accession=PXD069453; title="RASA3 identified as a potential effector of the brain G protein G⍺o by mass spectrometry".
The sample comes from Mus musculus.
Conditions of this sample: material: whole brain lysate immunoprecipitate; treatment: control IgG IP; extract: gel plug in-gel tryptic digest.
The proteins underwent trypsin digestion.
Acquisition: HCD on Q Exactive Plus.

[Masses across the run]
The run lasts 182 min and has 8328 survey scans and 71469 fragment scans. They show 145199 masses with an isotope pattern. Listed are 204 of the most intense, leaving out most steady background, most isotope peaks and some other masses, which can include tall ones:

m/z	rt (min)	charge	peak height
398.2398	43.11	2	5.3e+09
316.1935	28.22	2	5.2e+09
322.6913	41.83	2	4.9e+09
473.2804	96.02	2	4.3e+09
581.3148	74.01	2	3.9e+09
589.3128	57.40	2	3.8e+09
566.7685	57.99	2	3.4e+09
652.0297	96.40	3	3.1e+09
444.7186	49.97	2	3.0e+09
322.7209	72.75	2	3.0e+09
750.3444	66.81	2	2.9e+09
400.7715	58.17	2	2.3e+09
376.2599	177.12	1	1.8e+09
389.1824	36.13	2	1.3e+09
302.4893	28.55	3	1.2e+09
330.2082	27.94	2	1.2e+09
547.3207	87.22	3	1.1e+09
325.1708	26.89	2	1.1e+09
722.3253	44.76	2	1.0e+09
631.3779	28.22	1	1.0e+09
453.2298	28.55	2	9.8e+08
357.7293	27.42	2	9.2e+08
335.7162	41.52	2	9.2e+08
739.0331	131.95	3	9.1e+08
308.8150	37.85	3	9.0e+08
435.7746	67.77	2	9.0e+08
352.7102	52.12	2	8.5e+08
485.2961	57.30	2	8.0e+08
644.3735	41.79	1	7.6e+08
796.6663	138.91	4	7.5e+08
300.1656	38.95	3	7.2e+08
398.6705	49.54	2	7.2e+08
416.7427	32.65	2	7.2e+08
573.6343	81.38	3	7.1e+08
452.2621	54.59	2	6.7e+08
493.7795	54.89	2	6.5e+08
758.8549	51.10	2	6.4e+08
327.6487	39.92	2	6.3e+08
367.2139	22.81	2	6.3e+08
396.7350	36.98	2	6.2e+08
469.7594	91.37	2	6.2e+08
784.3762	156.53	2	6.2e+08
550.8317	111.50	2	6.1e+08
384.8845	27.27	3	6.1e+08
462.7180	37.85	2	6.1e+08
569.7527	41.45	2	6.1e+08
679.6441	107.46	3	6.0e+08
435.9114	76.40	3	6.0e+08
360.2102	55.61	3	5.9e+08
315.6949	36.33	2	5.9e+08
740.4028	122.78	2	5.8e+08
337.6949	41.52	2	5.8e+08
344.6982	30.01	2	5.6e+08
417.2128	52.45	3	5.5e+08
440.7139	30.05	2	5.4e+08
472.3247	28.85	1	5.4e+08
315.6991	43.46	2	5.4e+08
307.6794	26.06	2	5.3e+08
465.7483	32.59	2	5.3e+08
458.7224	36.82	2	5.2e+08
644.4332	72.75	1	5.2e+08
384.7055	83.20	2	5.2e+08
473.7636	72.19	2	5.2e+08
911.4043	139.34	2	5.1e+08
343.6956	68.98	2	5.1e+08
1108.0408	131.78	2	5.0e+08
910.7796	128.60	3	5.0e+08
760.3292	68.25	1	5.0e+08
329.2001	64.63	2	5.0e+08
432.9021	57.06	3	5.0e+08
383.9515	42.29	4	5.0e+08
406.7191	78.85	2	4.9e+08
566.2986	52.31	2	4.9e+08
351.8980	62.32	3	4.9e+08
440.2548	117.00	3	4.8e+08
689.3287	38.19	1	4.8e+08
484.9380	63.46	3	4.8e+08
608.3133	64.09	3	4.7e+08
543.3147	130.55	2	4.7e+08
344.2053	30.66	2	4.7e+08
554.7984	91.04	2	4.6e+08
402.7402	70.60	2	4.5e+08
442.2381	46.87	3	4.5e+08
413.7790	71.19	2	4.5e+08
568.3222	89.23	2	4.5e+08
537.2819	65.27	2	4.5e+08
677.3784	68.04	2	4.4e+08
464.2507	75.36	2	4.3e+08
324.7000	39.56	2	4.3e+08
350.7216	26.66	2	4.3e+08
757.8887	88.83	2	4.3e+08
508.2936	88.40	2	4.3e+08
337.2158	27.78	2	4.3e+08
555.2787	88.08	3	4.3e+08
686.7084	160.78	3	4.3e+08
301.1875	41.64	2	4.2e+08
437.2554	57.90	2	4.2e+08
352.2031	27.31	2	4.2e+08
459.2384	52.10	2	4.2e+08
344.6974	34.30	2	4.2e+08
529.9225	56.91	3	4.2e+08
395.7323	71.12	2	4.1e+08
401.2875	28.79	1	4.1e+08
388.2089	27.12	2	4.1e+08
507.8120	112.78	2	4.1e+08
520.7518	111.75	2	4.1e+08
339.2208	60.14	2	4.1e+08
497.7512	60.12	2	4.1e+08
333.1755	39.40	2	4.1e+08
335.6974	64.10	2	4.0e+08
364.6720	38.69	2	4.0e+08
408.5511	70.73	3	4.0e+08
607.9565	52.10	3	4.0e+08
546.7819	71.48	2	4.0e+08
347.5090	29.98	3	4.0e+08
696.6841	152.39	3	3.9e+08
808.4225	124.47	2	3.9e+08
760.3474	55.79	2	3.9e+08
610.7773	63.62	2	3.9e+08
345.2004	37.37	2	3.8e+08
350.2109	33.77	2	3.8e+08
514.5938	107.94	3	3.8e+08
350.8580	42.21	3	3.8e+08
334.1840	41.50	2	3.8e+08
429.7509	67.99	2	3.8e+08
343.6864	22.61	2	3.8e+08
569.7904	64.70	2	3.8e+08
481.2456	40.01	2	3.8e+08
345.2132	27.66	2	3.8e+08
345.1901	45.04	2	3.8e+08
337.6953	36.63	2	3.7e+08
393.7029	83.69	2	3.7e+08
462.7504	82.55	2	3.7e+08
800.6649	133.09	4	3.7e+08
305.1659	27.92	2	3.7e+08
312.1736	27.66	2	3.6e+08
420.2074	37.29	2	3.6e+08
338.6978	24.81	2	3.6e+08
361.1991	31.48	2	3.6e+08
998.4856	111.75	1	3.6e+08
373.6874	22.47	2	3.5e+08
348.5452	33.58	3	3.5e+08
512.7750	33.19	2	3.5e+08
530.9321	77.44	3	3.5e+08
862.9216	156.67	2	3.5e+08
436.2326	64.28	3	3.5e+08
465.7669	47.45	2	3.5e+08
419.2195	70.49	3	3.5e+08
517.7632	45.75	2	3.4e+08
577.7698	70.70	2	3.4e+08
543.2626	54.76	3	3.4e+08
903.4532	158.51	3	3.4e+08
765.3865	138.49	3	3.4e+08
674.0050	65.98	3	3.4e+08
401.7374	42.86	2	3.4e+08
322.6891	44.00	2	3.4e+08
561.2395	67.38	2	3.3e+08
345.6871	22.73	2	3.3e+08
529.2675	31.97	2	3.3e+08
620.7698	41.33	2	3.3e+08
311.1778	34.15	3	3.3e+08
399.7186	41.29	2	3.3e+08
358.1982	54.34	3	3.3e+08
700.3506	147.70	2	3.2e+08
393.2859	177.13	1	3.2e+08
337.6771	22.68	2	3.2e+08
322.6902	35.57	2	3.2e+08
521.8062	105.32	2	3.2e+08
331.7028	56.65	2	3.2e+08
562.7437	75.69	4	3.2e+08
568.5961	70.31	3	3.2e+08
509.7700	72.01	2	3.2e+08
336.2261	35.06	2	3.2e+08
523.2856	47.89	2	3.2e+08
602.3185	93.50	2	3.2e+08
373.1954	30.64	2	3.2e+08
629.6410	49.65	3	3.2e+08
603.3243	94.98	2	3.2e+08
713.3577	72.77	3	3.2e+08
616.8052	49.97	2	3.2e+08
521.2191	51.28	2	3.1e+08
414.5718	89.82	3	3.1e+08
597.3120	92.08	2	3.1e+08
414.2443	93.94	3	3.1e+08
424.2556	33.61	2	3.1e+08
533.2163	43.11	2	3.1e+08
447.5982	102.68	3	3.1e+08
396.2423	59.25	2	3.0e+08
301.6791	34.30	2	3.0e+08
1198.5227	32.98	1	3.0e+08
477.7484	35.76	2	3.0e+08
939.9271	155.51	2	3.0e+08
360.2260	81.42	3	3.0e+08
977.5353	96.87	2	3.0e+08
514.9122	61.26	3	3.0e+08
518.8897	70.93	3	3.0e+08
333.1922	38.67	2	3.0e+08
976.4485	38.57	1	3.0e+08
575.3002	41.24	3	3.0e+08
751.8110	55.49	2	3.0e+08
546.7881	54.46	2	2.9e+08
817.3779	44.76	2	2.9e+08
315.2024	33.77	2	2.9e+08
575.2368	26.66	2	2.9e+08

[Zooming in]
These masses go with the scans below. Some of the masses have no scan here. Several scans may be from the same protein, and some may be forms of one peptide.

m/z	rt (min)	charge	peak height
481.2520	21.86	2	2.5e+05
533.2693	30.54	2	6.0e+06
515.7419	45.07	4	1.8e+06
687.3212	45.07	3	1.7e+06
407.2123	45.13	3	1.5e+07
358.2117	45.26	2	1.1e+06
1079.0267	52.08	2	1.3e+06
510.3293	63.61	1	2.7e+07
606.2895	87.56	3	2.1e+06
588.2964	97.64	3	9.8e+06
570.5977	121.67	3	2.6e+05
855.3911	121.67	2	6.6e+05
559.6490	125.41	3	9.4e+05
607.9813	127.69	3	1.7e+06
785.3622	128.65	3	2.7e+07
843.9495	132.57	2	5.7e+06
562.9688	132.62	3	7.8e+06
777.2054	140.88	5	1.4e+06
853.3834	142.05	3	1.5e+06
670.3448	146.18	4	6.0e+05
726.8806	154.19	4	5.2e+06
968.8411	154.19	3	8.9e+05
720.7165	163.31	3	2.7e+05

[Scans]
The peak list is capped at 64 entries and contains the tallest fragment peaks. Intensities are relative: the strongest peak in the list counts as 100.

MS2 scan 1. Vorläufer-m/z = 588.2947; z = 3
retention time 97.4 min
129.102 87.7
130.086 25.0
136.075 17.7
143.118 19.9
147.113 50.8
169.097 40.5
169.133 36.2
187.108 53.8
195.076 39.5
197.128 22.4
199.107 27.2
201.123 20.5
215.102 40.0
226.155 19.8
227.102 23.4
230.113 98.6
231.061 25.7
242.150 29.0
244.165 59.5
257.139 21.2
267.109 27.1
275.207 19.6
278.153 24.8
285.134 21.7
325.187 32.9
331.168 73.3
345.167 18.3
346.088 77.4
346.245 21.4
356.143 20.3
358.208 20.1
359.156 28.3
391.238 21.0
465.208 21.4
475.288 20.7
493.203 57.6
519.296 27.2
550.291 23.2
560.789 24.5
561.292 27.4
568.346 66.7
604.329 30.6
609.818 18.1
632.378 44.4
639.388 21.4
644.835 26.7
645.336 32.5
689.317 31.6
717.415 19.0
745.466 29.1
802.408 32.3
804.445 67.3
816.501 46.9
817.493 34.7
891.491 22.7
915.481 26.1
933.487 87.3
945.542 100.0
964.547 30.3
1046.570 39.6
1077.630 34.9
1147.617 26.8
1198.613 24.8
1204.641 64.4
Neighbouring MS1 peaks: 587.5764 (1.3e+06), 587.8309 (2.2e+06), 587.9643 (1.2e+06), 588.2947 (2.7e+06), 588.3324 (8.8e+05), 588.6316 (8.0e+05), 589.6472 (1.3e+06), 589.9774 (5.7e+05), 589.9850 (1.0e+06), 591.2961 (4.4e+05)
Rank 1: not identified

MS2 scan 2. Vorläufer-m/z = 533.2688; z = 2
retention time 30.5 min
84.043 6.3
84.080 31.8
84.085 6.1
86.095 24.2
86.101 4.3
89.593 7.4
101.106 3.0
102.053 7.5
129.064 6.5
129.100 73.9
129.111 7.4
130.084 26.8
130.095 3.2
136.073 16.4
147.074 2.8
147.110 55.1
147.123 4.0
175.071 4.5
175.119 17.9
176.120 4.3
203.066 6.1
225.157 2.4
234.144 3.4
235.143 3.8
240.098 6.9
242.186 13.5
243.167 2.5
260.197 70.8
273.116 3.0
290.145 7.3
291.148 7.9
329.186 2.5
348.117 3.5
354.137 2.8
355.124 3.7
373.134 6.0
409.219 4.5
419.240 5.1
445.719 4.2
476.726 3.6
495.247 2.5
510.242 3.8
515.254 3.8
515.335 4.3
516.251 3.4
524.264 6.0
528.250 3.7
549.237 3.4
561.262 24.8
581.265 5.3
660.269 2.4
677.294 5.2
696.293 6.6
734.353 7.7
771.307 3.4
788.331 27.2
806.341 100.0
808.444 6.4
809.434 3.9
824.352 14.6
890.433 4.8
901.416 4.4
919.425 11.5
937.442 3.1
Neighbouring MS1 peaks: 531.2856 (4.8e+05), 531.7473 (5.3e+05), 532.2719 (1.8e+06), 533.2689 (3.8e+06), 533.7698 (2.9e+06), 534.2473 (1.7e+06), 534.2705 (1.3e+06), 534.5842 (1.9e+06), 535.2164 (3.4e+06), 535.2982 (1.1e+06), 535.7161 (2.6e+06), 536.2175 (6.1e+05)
Rank 1: EQNRYDLK (0.99)
Source protein: Gamma-adducin (Add3, Q9QYB5)
Interpreted peaks:
* 147.110 = y1+
* 260.197 = y2+
* 528.250 = b4+
* 806.341 = b6+
* 919.425 = b7+
* 130.084 = y1-NH3+
* 242.186 = y2-H2O+
* 243.167 = y2-NH3+
* 240.098 = b2-H2O+
* 354.137 = b3-H2O+
* 355.124 = b3-NH3+
* 510.242 = b4-H2O+
* 788.331 = b6-H2O+
* 901.416 = b7-H2O+
* 102.053 = a1+
* 524.264 = precursor-H2O++
* 549.237 = internal NRYD
* 84.043 = Imm-E-H2O
* 84.080 = Imm-K-NH3
* 86.095 = Imm-L/I
* 101.106 = Imm-K
* 136.073 = Imm-Y

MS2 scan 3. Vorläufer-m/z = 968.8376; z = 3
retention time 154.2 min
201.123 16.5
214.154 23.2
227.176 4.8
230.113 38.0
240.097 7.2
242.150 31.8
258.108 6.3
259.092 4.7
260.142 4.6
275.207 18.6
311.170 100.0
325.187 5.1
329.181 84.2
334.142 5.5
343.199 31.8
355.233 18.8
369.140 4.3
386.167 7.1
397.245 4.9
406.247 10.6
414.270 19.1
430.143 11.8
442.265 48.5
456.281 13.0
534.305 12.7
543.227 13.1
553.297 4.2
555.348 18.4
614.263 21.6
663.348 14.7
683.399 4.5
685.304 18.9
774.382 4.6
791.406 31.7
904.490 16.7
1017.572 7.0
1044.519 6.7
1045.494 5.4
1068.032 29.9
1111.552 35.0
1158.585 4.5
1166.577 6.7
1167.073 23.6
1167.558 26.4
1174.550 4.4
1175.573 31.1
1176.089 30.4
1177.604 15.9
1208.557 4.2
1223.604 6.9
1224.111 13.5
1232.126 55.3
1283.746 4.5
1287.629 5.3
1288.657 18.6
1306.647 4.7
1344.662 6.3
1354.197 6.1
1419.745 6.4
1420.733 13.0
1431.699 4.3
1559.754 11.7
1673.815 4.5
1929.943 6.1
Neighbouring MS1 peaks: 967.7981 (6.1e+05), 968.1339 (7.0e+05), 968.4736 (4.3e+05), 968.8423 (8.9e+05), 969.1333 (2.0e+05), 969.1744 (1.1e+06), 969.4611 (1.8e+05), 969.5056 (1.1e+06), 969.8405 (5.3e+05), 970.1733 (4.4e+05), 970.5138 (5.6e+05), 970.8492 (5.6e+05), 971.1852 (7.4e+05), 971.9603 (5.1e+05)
Rank 1: VTQILQSPAFREDLEC[Carbamidomethyl]LIQEQMKK (0.99)
Source protein: Gamma-adducin (Add3, Q9QYB5)
Interpreted peaks:
* 275.207 = y2+
* 406.247 = y3+
* 534.305 = y4+
* 663.348 = y5+
* 791.406 = y6+
* 904.490 = y7+
* 1017.572 = y8+
* 1177.604 = y9+
* 1306.647 = y10+
* 1068.032 = y17++
* 1111.552 = y18++
* 1175.573 = y19++
* 1232.126 = y20++
* 1288.657 = y21++
* 201.123 = b2+
* 329.181 = b3+
* 442.265 = b4+
* 555.348 = b5+
* 774.382 = y6-NH3+
* 1166.577 = y19-H2O++
* 1167.073 = y19-NH3++
* 1223.604 = y20-NH3++
* 311.170 = b3-H2O+
* 414.270 = a4+
* 214.154 = internal QI-CO
* 227.176 = internal IL
* 230.113 = internal TQ
* 240.097 = internal QE-H2O
* 242.150 = internal QI
* 258.108 = internal QE
* 260.142 = internal MK
* 325.187 = internal TQI-H2O
* 343.199 = internal TQI
* 355.233 = internal QIL
* 386.167 = internal QEQ
* 456.281 = internal TQIL
* 1224.111 = y20-NH3++ isotope

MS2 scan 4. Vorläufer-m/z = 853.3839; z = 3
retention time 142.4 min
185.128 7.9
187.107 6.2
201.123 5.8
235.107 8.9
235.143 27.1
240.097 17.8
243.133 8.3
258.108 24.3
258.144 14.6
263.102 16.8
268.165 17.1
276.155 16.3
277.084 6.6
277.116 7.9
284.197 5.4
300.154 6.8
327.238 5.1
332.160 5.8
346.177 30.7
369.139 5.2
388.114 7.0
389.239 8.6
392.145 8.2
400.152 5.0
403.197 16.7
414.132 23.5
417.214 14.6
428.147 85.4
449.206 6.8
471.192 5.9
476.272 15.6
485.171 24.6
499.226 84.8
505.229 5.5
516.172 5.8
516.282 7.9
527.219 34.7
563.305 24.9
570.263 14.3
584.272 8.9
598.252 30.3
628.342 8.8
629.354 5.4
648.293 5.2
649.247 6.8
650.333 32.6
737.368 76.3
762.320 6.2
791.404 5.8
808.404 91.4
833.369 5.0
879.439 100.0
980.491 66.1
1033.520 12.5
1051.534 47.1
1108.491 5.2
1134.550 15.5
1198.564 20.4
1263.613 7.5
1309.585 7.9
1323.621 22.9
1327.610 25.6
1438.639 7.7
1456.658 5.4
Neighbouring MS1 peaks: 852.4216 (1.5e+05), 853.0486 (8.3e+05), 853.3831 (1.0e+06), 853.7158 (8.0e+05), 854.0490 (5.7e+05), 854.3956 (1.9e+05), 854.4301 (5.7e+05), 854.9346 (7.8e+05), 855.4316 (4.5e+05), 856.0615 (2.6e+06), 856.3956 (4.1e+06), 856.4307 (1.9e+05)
Rank 1: no peptide assigned

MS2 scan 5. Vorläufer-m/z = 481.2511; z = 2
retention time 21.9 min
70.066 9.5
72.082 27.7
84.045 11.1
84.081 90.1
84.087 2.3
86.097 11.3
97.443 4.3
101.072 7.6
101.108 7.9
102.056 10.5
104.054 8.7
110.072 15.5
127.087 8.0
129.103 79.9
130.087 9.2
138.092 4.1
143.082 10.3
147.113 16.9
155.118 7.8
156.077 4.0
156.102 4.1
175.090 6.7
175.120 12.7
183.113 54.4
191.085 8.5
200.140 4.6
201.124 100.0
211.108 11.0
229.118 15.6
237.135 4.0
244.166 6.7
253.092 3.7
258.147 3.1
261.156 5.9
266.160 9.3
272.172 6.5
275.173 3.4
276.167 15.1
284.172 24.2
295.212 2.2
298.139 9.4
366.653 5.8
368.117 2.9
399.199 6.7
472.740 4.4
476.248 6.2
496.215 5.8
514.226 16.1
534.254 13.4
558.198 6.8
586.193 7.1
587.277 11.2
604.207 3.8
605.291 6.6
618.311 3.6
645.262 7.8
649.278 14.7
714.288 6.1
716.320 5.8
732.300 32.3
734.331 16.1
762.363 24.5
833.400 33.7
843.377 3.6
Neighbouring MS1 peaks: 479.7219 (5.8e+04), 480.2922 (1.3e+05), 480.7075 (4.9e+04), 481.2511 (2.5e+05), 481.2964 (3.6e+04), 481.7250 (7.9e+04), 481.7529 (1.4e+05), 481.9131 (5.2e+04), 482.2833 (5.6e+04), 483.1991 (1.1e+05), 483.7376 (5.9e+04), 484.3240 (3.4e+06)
Rank 1: KALDEETR (0.99)
Source protein: Myosin-11 (Myh11, O08638)
Interpreted peaks:
* 175.120 = y1+
* 276.167 = y2+
* 534.254 = y4+
* 649.278 = y5+
* 762.363 = y6+
* 833.400 = y7+
* 200.140 = b2+
* 183.113 = b2-NH3+
* 295.212 = b3-H2O+
* 101.108 = a1+
* 472.740 = precursor-NH3++
* 84.045 = Imm-E-H2O
* 84.081 = Imm-K-NH3
* 86.097 = Imm-L/I
* 102.056 = Imm-E

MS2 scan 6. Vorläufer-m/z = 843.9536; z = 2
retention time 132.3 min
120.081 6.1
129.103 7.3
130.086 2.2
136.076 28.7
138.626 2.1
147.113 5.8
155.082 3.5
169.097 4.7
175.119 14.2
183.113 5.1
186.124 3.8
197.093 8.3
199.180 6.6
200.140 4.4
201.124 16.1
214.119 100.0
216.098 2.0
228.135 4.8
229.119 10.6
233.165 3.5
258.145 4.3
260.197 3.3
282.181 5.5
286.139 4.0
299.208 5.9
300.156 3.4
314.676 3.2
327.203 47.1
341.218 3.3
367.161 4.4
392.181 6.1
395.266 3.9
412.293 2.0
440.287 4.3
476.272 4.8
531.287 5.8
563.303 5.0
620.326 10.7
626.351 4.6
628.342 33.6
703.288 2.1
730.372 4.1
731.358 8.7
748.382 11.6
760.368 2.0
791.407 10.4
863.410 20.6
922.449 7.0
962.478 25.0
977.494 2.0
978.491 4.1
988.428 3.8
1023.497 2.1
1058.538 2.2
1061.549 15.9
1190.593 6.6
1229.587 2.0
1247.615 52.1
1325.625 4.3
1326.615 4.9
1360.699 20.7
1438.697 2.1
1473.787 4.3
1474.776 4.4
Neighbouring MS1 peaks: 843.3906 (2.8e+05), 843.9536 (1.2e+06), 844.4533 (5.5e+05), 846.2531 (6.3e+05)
Rank 1: VNIIGEVVDQGSTDLK (0.90)
Source protein: Gamma-adducin (Add3, Q9QYB5)
Interpreted peaks:
* 147.113 = y1+
* 260.197 = y2+
* 476.272 = y4+
* 563.303 = y5+
* 620.326 = y6+
* 748.382 = y7+
* 863.410 = y8+
* 962.478 = y9+
* 1061.549 = y10+
* 1190.593 = y11+
* 1247.615 = y12+
* 1360.699 = y13+
* 1473.787 = y14+
* 214.119 = b2+
* 327.203 = b3+
* 440.287 = b4+
* 626.351 = b6+
* 129.103 = y1-H2O+
* 130.086 = y1-NH3+
* 730.372 = y7-H2O+
* 731.358 = y7-NH3+
* 197.093 = b2-NH3+
* 186.124 = a2+
* 299.208 = a3+
* 412.293 = a4+
* 200.140 = internal NI-CO
* 201.124 = internal EV-CO
* 228.135 = internal NI
* 229.119 = internal EV
* 286.139 = internal GEV
* 300.156 = internal IGE
* 341.218 = internal NII

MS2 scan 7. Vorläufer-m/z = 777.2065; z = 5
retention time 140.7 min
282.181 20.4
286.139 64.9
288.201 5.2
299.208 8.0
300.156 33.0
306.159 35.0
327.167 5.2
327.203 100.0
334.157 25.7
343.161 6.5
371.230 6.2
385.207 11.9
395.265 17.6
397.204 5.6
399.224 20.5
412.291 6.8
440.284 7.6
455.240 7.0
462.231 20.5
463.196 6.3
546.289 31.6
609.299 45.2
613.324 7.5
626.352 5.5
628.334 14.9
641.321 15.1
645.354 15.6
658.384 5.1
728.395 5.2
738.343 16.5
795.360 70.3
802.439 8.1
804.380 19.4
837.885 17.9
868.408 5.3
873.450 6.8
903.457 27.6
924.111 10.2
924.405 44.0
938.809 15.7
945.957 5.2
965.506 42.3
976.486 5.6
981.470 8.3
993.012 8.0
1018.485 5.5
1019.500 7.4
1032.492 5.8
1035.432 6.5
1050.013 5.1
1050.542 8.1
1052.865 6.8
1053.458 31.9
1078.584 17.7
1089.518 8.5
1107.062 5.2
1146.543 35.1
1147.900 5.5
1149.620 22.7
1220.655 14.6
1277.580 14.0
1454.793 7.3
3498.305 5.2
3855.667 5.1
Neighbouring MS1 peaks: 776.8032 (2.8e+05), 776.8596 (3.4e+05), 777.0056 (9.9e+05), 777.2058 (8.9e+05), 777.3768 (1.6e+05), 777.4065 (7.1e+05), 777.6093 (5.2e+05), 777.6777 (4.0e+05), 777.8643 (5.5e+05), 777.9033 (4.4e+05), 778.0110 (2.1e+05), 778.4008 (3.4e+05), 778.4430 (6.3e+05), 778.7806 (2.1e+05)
Rank 1: VNIIGEVVDQGSTDLKIDHTGFSPHAAIYSTRPDVK isolated at M+2 (0.90)
Source protein: Gamma-adducin (Add3, Q9QYB5)
Interpreted peaks:
* 802.439 = y7+
* 965.506 = y8+
* 1078.584 = y9+
* 1149.620 = y10+
* 1220.655 = y11+
* 873.450 = y16++
* 1050.013 = y19++
* 1019.500 = y28+++
* 327.203 = b3+
* 440.284 = b4+
* 626.352 = b6+
* 1050.542 = b10-NH3+
* 299.208 = a3+
* 412.291 = a4+
* 286.139 = internal GEV
* 300.156 = internal IGE
* 343.161 = internal VDQ
* 385.207 = internal GEVV
* 399.224 = internal IGEV

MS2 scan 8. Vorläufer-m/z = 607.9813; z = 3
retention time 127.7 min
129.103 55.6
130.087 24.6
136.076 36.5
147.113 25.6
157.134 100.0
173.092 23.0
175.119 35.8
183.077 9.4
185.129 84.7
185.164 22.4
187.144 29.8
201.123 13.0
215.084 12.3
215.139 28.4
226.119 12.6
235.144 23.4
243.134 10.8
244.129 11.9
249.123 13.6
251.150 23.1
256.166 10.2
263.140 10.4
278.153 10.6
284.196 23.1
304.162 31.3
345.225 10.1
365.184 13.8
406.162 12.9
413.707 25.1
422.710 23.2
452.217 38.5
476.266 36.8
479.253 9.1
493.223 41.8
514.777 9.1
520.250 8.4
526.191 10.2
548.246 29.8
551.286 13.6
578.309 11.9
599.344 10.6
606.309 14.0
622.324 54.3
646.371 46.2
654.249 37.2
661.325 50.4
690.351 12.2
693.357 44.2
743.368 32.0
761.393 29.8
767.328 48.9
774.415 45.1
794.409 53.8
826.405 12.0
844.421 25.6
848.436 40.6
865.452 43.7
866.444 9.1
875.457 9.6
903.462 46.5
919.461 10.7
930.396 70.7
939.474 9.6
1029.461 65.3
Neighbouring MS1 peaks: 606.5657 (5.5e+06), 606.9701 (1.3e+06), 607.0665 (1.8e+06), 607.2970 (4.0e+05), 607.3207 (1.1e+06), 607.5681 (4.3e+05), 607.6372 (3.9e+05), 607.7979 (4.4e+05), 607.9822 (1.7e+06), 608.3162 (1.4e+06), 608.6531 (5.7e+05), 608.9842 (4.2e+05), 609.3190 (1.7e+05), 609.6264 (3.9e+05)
Rank 1: C[Pyro-carbamidomethyl]VIHIHTLATAAVSSMK (0.70)
Source protein: Gamma-adducin (Add3, Q9QYB5), if the peptide is right
Interpreted peaks:
* 147.113 = y1+
* 278.153 = y2+
* 365.184 = y3+
* 452.217 = y4+
* 551.286 = y5+
* 622.324 = y6+
* 693.357 = y7+
* 794.409 = y8+
* 865.452 = y9+
* 493.223 = b4+
* 606.309 = b5+
* 743.368 = b6+
* 844.421 = b7+
* 422.710 = b7++
* 479.253 = b8++
* 514.777 = b9++
* 129.103 = y1-H2O+
* 130.087 = y1-NH3+
* 826.405 = b7-H2O+
* 413.707 = b7-H2O++
* 215.084 = a2+
* 578.309 = a5+
* 226.119 = internal ATA-H2O
* 244.129 = internal ATA

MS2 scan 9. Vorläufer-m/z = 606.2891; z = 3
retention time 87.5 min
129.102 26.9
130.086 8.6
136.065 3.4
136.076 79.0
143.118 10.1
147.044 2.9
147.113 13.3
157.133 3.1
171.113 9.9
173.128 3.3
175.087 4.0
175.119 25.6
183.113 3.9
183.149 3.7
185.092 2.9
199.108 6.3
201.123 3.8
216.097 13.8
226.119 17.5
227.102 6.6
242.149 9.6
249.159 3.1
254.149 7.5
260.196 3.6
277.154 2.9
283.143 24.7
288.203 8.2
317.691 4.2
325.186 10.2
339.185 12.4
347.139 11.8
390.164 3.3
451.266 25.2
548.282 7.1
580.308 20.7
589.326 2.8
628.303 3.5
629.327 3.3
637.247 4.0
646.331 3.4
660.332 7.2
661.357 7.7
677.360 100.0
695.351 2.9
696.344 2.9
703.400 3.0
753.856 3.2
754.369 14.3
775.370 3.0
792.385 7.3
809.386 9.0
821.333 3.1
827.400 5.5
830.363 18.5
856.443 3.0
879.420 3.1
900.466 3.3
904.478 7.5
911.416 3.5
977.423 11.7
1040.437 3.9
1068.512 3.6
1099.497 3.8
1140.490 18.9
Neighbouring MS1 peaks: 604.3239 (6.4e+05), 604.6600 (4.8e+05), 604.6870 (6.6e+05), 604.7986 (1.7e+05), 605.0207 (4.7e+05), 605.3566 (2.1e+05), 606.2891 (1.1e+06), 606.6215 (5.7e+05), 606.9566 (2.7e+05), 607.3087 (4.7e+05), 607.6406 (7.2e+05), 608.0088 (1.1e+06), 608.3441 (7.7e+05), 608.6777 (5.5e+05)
Rank 1: YFDRINESDPEYLR (0.99)
Source protein: Gamma-adducin (Add3, Q9QYB5)
Interpreted peaks:
* 175.119 = y1+
* 288.203 = y2+
* 451.266 = y3+
* 580.308 = y4+
* 677.360 = y5+
* 339.185 = y5++
* 792.385 = y6+
* 879.420 = y7+
* 696.344 = y11++
* 753.856 = y12++
* 827.400 = y13++
* 695.351 = b5+
* 809.386 = b6+
* 1140.490 = b9+
* 660.332 = y5-NH3+
* 775.370 = y6-NH3+
* 283.143 = a2+
* 199.108 = internal PE-CO
* 227.102 = internal PE
* 249.159 = internal YL-CO
* 277.154 = internal YL
* 390.164 = internal PEY
* 136.076 = Imm-Y

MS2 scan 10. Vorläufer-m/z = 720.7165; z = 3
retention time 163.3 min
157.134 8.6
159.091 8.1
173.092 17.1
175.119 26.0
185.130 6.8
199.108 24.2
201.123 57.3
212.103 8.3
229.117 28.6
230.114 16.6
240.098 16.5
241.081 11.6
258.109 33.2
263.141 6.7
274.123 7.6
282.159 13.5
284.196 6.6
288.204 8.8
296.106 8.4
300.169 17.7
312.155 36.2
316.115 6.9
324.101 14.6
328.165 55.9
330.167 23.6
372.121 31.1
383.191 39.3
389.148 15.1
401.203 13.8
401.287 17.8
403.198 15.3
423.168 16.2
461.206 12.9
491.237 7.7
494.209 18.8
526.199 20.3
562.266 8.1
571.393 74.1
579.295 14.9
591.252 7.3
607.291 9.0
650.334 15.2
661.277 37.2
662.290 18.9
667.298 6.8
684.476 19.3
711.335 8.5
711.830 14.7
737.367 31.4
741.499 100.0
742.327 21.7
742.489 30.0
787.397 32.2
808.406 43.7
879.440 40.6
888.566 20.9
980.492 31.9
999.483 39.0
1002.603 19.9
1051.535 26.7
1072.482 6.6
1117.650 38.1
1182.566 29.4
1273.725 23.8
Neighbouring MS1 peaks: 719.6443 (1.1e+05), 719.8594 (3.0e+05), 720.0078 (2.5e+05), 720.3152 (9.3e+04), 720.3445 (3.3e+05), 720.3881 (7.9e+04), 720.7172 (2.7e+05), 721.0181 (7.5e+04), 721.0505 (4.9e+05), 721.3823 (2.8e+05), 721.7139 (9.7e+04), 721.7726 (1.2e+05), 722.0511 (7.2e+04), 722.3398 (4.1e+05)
Rank 1: no confident match

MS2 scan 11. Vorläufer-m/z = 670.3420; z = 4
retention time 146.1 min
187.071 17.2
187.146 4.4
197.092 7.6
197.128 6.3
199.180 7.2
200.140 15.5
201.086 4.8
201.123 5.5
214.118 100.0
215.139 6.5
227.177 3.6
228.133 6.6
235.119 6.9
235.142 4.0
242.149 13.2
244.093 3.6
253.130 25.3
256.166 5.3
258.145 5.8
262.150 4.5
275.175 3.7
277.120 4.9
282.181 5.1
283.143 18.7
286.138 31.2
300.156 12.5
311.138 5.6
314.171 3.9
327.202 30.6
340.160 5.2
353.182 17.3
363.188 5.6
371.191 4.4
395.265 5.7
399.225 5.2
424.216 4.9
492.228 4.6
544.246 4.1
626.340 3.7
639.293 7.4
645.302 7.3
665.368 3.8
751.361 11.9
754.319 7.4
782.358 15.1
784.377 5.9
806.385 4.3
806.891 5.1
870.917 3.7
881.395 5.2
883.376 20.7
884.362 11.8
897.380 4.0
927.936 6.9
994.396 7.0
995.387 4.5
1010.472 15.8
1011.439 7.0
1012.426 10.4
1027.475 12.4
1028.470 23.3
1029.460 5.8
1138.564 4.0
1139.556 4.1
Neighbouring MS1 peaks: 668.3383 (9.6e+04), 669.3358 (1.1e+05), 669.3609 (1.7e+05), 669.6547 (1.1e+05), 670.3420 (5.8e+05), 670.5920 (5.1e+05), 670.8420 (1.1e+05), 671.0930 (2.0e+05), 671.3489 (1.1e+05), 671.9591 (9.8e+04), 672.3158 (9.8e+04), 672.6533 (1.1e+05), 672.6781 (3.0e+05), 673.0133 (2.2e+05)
Against scan 6, the neutral mass is about 991.45 Da heavier. The peaks in common include that scan's b2+, b3+ and b6+. Shifted by that mass: that scan's y1+ to 1138.564 (y10+ here).
Rank 1: VNIIGEVVDQGSTDLKIDHTGFSPH (0.99)
Source protein: Gamma-adducin (Add3, Q9QYB5)
Interpreted peaks:
* 253.130 = y2+
* 340.160 = y3+
* 544.246 = y5+
* 645.302 = y6+
* 782.358 = y7+
* 897.380 = y8+
* 1010.472 = y9+
* 1138.564 = y10+
* 806.385 = y15++
* 927.936 = y17++
* 214.118 = b2+
* 327.202 = b3+
* 626.340 = b6+
* 235.119 = y2-H2O+
* 197.092 = b2-NH3+
* 286.138 = internal GEV
* 300.156 = internal IGE
* 314.171 = internal VVD
* 399.225 = internal IGEV
* 806.891 = y15++ isotope

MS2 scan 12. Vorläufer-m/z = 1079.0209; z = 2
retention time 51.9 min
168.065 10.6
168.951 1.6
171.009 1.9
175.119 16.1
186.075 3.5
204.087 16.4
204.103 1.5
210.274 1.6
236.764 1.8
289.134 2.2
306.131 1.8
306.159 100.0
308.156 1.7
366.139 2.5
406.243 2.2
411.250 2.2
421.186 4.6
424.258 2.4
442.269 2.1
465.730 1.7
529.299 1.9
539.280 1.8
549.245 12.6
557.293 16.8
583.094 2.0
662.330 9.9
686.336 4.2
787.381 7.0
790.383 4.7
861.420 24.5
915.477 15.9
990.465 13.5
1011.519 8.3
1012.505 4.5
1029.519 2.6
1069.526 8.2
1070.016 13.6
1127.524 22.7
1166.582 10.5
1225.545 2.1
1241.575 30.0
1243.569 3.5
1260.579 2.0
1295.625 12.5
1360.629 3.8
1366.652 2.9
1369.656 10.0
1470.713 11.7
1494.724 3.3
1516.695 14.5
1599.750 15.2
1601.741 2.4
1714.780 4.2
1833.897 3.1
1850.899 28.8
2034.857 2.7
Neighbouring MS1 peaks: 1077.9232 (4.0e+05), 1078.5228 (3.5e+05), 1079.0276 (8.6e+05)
Rank 1: KALEDETKNHEAQIQDMR isolated at M+1 (0.90)
Source protein: Myosin-10 (Myh10, Q61879)
Interpreted peaks:
* 175.119 = y1+
* 306.159 = y2+
* 421.186 = y3+
* 549.245 = y4+
* 662.330 = y5+
* 790.383 = y6+
* 861.420 = y7+
* 990.465 = y8+
* 1127.524 = y9+
* 1241.575 = y10+
* 1369.656 = y11+
* 1470.713 = y12+
* 1599.750 = y13+
* 1714.780 = y14+
* 442.269 = b4+
* 557.293 = b5+
* 686.336 = b6+
* 787.381 = b7+
* 915.477 = b8+
* 1029.519 = b9+
* 1166.582 = b10+
* 1295.625 = b11+
* 1366.652 = b12+
* 1494.724 = b13+
* 1850.899 = b16+
* 289.134 = y2-NH3+
* 424.258 = b4-H2O+
* 539.280 = b5-H2O+
* 1011.519 = b9-H2O+
* 1012.505 = b9-NH3+
* 529.299 = a5+
* 1069.526 = precursor-H2O++
* 1070.016 = precursor-NH3++

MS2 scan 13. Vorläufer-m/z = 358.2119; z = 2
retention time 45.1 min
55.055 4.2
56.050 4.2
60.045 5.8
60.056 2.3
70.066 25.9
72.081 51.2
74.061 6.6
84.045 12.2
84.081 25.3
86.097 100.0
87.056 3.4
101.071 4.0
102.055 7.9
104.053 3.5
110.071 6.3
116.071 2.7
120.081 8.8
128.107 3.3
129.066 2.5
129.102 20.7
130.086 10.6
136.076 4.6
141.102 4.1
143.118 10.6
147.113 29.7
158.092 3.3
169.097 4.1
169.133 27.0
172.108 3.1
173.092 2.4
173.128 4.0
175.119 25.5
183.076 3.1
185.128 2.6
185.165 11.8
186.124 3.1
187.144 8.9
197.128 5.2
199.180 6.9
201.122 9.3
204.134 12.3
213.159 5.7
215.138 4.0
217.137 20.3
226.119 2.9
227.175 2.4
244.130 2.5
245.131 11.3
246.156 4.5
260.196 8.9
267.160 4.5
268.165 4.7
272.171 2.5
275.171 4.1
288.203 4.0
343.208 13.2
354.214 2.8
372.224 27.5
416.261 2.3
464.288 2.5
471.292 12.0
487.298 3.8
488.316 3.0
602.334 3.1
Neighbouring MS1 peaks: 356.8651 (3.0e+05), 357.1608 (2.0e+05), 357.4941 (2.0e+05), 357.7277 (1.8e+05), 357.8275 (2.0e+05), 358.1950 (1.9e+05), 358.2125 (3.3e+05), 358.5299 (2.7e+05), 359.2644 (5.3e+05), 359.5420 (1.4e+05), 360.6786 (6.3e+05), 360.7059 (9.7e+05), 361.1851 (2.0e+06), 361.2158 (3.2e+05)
Rank 1: LMVPAGK (0.99)
Source protein: Dehydrogenase/reductase SDR family member 1 (Dhrs1, Q99L04)
Interpreted peaks:
* 147.113 = y1+
* 204.134 = y2+
* 275.171 = y3+
* 372.224 = y4+
* 471.292 = y5+
* 602.334 = y6+
* 245.131 = b2+
* 129.102 = y1-H2O+
* 130.086 = y1-NH3+
* 186.124 = y2-H2O+
* 354.214 = y4-H2O+
* 217.137 = a2+
* 101.071 = internal AG-CO
* 129.066 = internal AG
* 141.102 = internal PA-CO
* 169.097 = internal PA
* 169.133 = internal VP-CO
* 197.128 = internal VP
* 226.119 = internal PAG
* 268.165 = internal VPA
* 70.066 = Imm-P
* 72.081 = Imm-V
* 84.081 = Imm-K-NH3
* 86.097 = Imm-L/I
* 104.053 = Imm-M

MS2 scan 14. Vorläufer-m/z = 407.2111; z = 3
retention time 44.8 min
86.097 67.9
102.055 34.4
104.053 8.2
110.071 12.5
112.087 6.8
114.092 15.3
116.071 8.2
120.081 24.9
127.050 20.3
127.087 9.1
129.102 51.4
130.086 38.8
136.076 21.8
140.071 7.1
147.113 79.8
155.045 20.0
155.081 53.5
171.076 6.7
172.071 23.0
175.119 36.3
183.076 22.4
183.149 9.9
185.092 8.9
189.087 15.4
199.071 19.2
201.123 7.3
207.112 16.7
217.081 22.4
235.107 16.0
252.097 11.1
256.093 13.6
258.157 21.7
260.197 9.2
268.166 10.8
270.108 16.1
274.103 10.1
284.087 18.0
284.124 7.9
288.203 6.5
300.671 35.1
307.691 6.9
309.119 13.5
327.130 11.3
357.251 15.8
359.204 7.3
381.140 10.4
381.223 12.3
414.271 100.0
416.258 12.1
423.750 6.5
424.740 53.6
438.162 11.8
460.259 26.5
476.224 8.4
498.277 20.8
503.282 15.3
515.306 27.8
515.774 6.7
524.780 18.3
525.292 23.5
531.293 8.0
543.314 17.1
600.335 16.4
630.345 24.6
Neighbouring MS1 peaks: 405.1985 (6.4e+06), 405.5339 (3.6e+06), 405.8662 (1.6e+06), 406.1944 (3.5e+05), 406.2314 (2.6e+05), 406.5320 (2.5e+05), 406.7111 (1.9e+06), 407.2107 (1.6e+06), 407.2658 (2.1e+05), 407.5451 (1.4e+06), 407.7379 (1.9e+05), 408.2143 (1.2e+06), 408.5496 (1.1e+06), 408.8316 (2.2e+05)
Rank 1: GNEASFVPSRR (0.99)
Source protein: Myosin-11 (Myh11, O08638)
Interpreted peaks:
* 175.119 = y1+
* 515.306 = y4+
* 258.157 = y4++
* 307.691 = y5++
* 381.223 = y6++
* 424.740 = y7++
* 460.259 = y8++
* 524.780 = y9++
* 172.071 = b2+
* 498.277 = y4-NH3+
* 515.774 = y9-H2O++
* 155.045 = b2-NH3+
* 284.087 = b3-NH3+
* 102.055 = Imm-E
* 112.087 = Imm-R-NH3
* 120.081 = Imm-F

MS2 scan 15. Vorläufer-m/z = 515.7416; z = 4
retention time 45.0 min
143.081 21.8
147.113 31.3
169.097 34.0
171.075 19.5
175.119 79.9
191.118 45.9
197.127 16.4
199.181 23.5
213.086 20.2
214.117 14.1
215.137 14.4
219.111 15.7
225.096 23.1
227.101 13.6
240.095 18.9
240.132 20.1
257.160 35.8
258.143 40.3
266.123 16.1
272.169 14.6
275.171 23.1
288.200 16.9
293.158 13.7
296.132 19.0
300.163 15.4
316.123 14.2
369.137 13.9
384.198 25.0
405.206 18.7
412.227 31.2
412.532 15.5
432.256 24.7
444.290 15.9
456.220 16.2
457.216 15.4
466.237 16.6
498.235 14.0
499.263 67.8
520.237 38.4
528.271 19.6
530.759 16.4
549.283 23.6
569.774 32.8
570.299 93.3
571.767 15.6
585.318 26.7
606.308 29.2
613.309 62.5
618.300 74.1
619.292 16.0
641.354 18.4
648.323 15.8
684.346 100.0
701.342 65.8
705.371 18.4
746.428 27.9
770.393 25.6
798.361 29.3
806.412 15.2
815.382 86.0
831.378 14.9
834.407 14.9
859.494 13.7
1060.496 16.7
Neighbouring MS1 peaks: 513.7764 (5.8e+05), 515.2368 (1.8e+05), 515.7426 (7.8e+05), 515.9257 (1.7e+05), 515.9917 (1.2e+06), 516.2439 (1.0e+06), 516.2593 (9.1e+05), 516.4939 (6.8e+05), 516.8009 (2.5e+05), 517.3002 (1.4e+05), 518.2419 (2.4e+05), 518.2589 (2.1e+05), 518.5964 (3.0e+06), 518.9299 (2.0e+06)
Rank 1: AFTHGVAM[Oxidation]SGGGGVNMASHQK (0.99)
Source protein: Gamma-adducin (Add3, Q9QYB5)
Interpreted peaks:
* 147.113 = y1+
* 275.171 = y2+
* 412.227 = y3+
* 499.263 = y4+
* 570.299 = y5+
* 701.342 = y6+
* 815.382 = y7+
* 571.767 = y12++
* 219.111 = b2+
* 457.216 = b4+
* 613.309 = b6+
* 684.346 = b7+
* 831.378 = b8+
* 257.160 = y2-H2O+
* 258.143 = y2-NH3+
* 798.361 = y7-NH3+
* 191.118 = a2+
* 585.318 = a6+
* 214.117 = internal VN
* 225.096 = internal SH
* 266.123 = internal HQ
* 296.132 = internal THG

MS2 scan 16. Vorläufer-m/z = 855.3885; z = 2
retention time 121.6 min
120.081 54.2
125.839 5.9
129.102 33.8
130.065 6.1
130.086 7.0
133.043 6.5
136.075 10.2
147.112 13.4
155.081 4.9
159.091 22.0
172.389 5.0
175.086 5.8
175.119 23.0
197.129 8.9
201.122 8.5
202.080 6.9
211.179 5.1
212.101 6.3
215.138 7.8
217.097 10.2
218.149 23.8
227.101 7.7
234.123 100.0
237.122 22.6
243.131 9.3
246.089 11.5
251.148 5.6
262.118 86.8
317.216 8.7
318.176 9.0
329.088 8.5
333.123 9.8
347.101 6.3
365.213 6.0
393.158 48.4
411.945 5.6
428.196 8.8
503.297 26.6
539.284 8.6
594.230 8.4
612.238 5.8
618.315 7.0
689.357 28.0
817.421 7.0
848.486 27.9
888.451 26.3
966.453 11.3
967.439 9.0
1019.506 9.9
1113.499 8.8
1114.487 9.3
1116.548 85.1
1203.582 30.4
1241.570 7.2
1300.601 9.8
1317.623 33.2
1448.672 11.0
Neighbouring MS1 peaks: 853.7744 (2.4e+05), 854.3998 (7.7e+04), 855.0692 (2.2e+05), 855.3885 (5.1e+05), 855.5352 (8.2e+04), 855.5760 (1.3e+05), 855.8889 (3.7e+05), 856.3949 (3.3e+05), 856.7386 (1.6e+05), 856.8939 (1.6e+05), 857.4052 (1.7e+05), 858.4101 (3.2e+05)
Rank 1: NFMNSPMAQADWVAK (0.99)
Source protein: Myosin-11 (Myh11, O08638)
Interpreted peaks:
* 147.112 = y1+
* 218.149 = y2+
* 317.216 = y3+
* 503.297 = y4+
* 618.315 = y5+
* 689.357 = y6+
* 817.421 = y7+
* 888.451 = y8+
* 1019.506 = y9+
* 1116.548 = y10+
* 1203.582 = y11+
* 1317.623 = y12+
* 1448.672 = y13+
* 262.118 = b2+
* 393.158 = b3+
* 594.230 = b5+
* 129.102 = y1-H2O+
* 130.086 = y1-NH3+
* 201.122 = y2-NH3+
* 1300.601 = y12-NH3+
* 234.123 = a2+
* 202.080 = internal NS
* 246.089 = internal MN
* 333.123 = internal MNS
* 428.196 = internal PMAQ
* 120.081 = Imm-F
* 159.091 = Imm-W

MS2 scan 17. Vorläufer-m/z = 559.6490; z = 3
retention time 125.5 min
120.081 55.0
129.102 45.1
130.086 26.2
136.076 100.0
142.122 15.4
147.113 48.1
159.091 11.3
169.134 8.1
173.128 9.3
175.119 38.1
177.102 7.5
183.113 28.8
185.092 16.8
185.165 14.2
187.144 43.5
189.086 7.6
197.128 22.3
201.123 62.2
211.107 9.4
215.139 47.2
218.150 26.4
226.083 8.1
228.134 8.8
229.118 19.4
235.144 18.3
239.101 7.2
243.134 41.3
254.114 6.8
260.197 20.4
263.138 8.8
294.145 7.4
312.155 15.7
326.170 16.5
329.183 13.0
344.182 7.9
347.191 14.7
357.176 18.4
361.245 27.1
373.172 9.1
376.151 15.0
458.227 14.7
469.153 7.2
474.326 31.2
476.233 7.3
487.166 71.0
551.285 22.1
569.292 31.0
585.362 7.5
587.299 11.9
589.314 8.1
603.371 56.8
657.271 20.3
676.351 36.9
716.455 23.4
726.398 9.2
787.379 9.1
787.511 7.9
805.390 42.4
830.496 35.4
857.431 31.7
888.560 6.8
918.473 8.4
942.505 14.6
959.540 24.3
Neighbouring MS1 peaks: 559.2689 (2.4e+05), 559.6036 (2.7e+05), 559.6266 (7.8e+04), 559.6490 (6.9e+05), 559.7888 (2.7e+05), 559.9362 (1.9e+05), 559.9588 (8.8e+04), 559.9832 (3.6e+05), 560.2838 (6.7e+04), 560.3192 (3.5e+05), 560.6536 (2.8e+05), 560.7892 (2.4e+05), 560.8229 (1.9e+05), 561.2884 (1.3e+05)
Rank 1: LTTSTTIENIEITIK (0.99)
Source protein: Gamma-adducin (Add3, Q9QYB5)
Interpreted peaks:
* 147.113 = y1+
* 260.197 = y2+
* 361.245 = y3+
* 474.326 = y4+
* 603.371 = y5+
* 716.455 = y6+
* 830.496 = y7+
* 959.540 = y8+
* 215.139 = b2+
* 129.102 = y1-H2O+
* 130.086 = y1-NH3+
* 585.362 = y5-H2O+
* 942.505 = y8-NH3+
* 197.128 = b2-H2O+
* 587.299 = b6-H2O+
* 187.144 = a2+
* 326.170 = internal TIE-H2O
* 344.182 = internal TIE
* 357.176 = internal IEN
* 458.227 = internal TIEN

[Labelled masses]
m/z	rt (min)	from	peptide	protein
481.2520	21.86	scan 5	KALDEETR	Myh11
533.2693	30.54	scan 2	EQNRYDLK	Add3
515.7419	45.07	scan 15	AFTHGVAM[Oxidation]SGGGGVNMASHQK	Add3
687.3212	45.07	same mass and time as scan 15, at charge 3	AFTHGVAM[Oxidation]SGGGGVNMASHQK	Add3
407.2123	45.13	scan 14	GNEASFVPSRR	Myh11
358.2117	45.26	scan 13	LMVPAGK	Dhrs1
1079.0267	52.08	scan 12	KALEDETKNHEAQIQDMR isolated at M+1	Myh10
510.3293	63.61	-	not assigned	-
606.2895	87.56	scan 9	YFDRINESDPEYLR	Add3
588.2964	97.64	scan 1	not assigned	-
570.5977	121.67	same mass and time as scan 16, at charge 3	NFMNSPMAQADWVAK	Myh11
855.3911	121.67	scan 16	NFMNSPMAQADWVAK	Myh11
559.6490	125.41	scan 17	LTTSTTIENIEITIK	Add3
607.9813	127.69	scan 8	C[Pyro-carbamidomethyl]VIHIHTLATAAVSSMK (uncertain)	Add3, if the peptide is right
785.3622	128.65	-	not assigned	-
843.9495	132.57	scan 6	VNIIGEVVDQGSTDLK	Add3
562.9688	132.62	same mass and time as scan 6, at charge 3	VNIIGEVVDQGSTDLK	Add3
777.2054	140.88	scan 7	VNIIGEVVDQGSTDLKIDHTGFSPHAAIYSTRPDVK isolated at M+2	Add3
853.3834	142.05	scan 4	not assigned	-
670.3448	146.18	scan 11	VNIIGEVVDQGSTDLKIDHTGFSPH	Add3
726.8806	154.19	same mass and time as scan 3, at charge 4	VTQILQSPAFREDLEC[Carbamidomethyl]LIQEQMKK	Add3
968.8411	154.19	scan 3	VTQILQSPAFREDLEC[Carbamidomethyl]LIQEQMKK	Add3
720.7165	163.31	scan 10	not assigned	-

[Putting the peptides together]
- Scans 2, 3, 6, 7, 9, 11, 15 and 17: 8 peptides of Gamma-adducin (Add3, Q9QYB5). These scans cover residues 24-37, 58-81, 192-227, 343-363, 510-517 and 649-663 of its 706 residues. Scan 8 may belong here too.
- Scans 5, 14 and 16: 3 peptides of Myosin-11 (Myh11, O08638). These scans cover residues 19-33, 1181-1188 and 1931-1941 of its 1972 residues.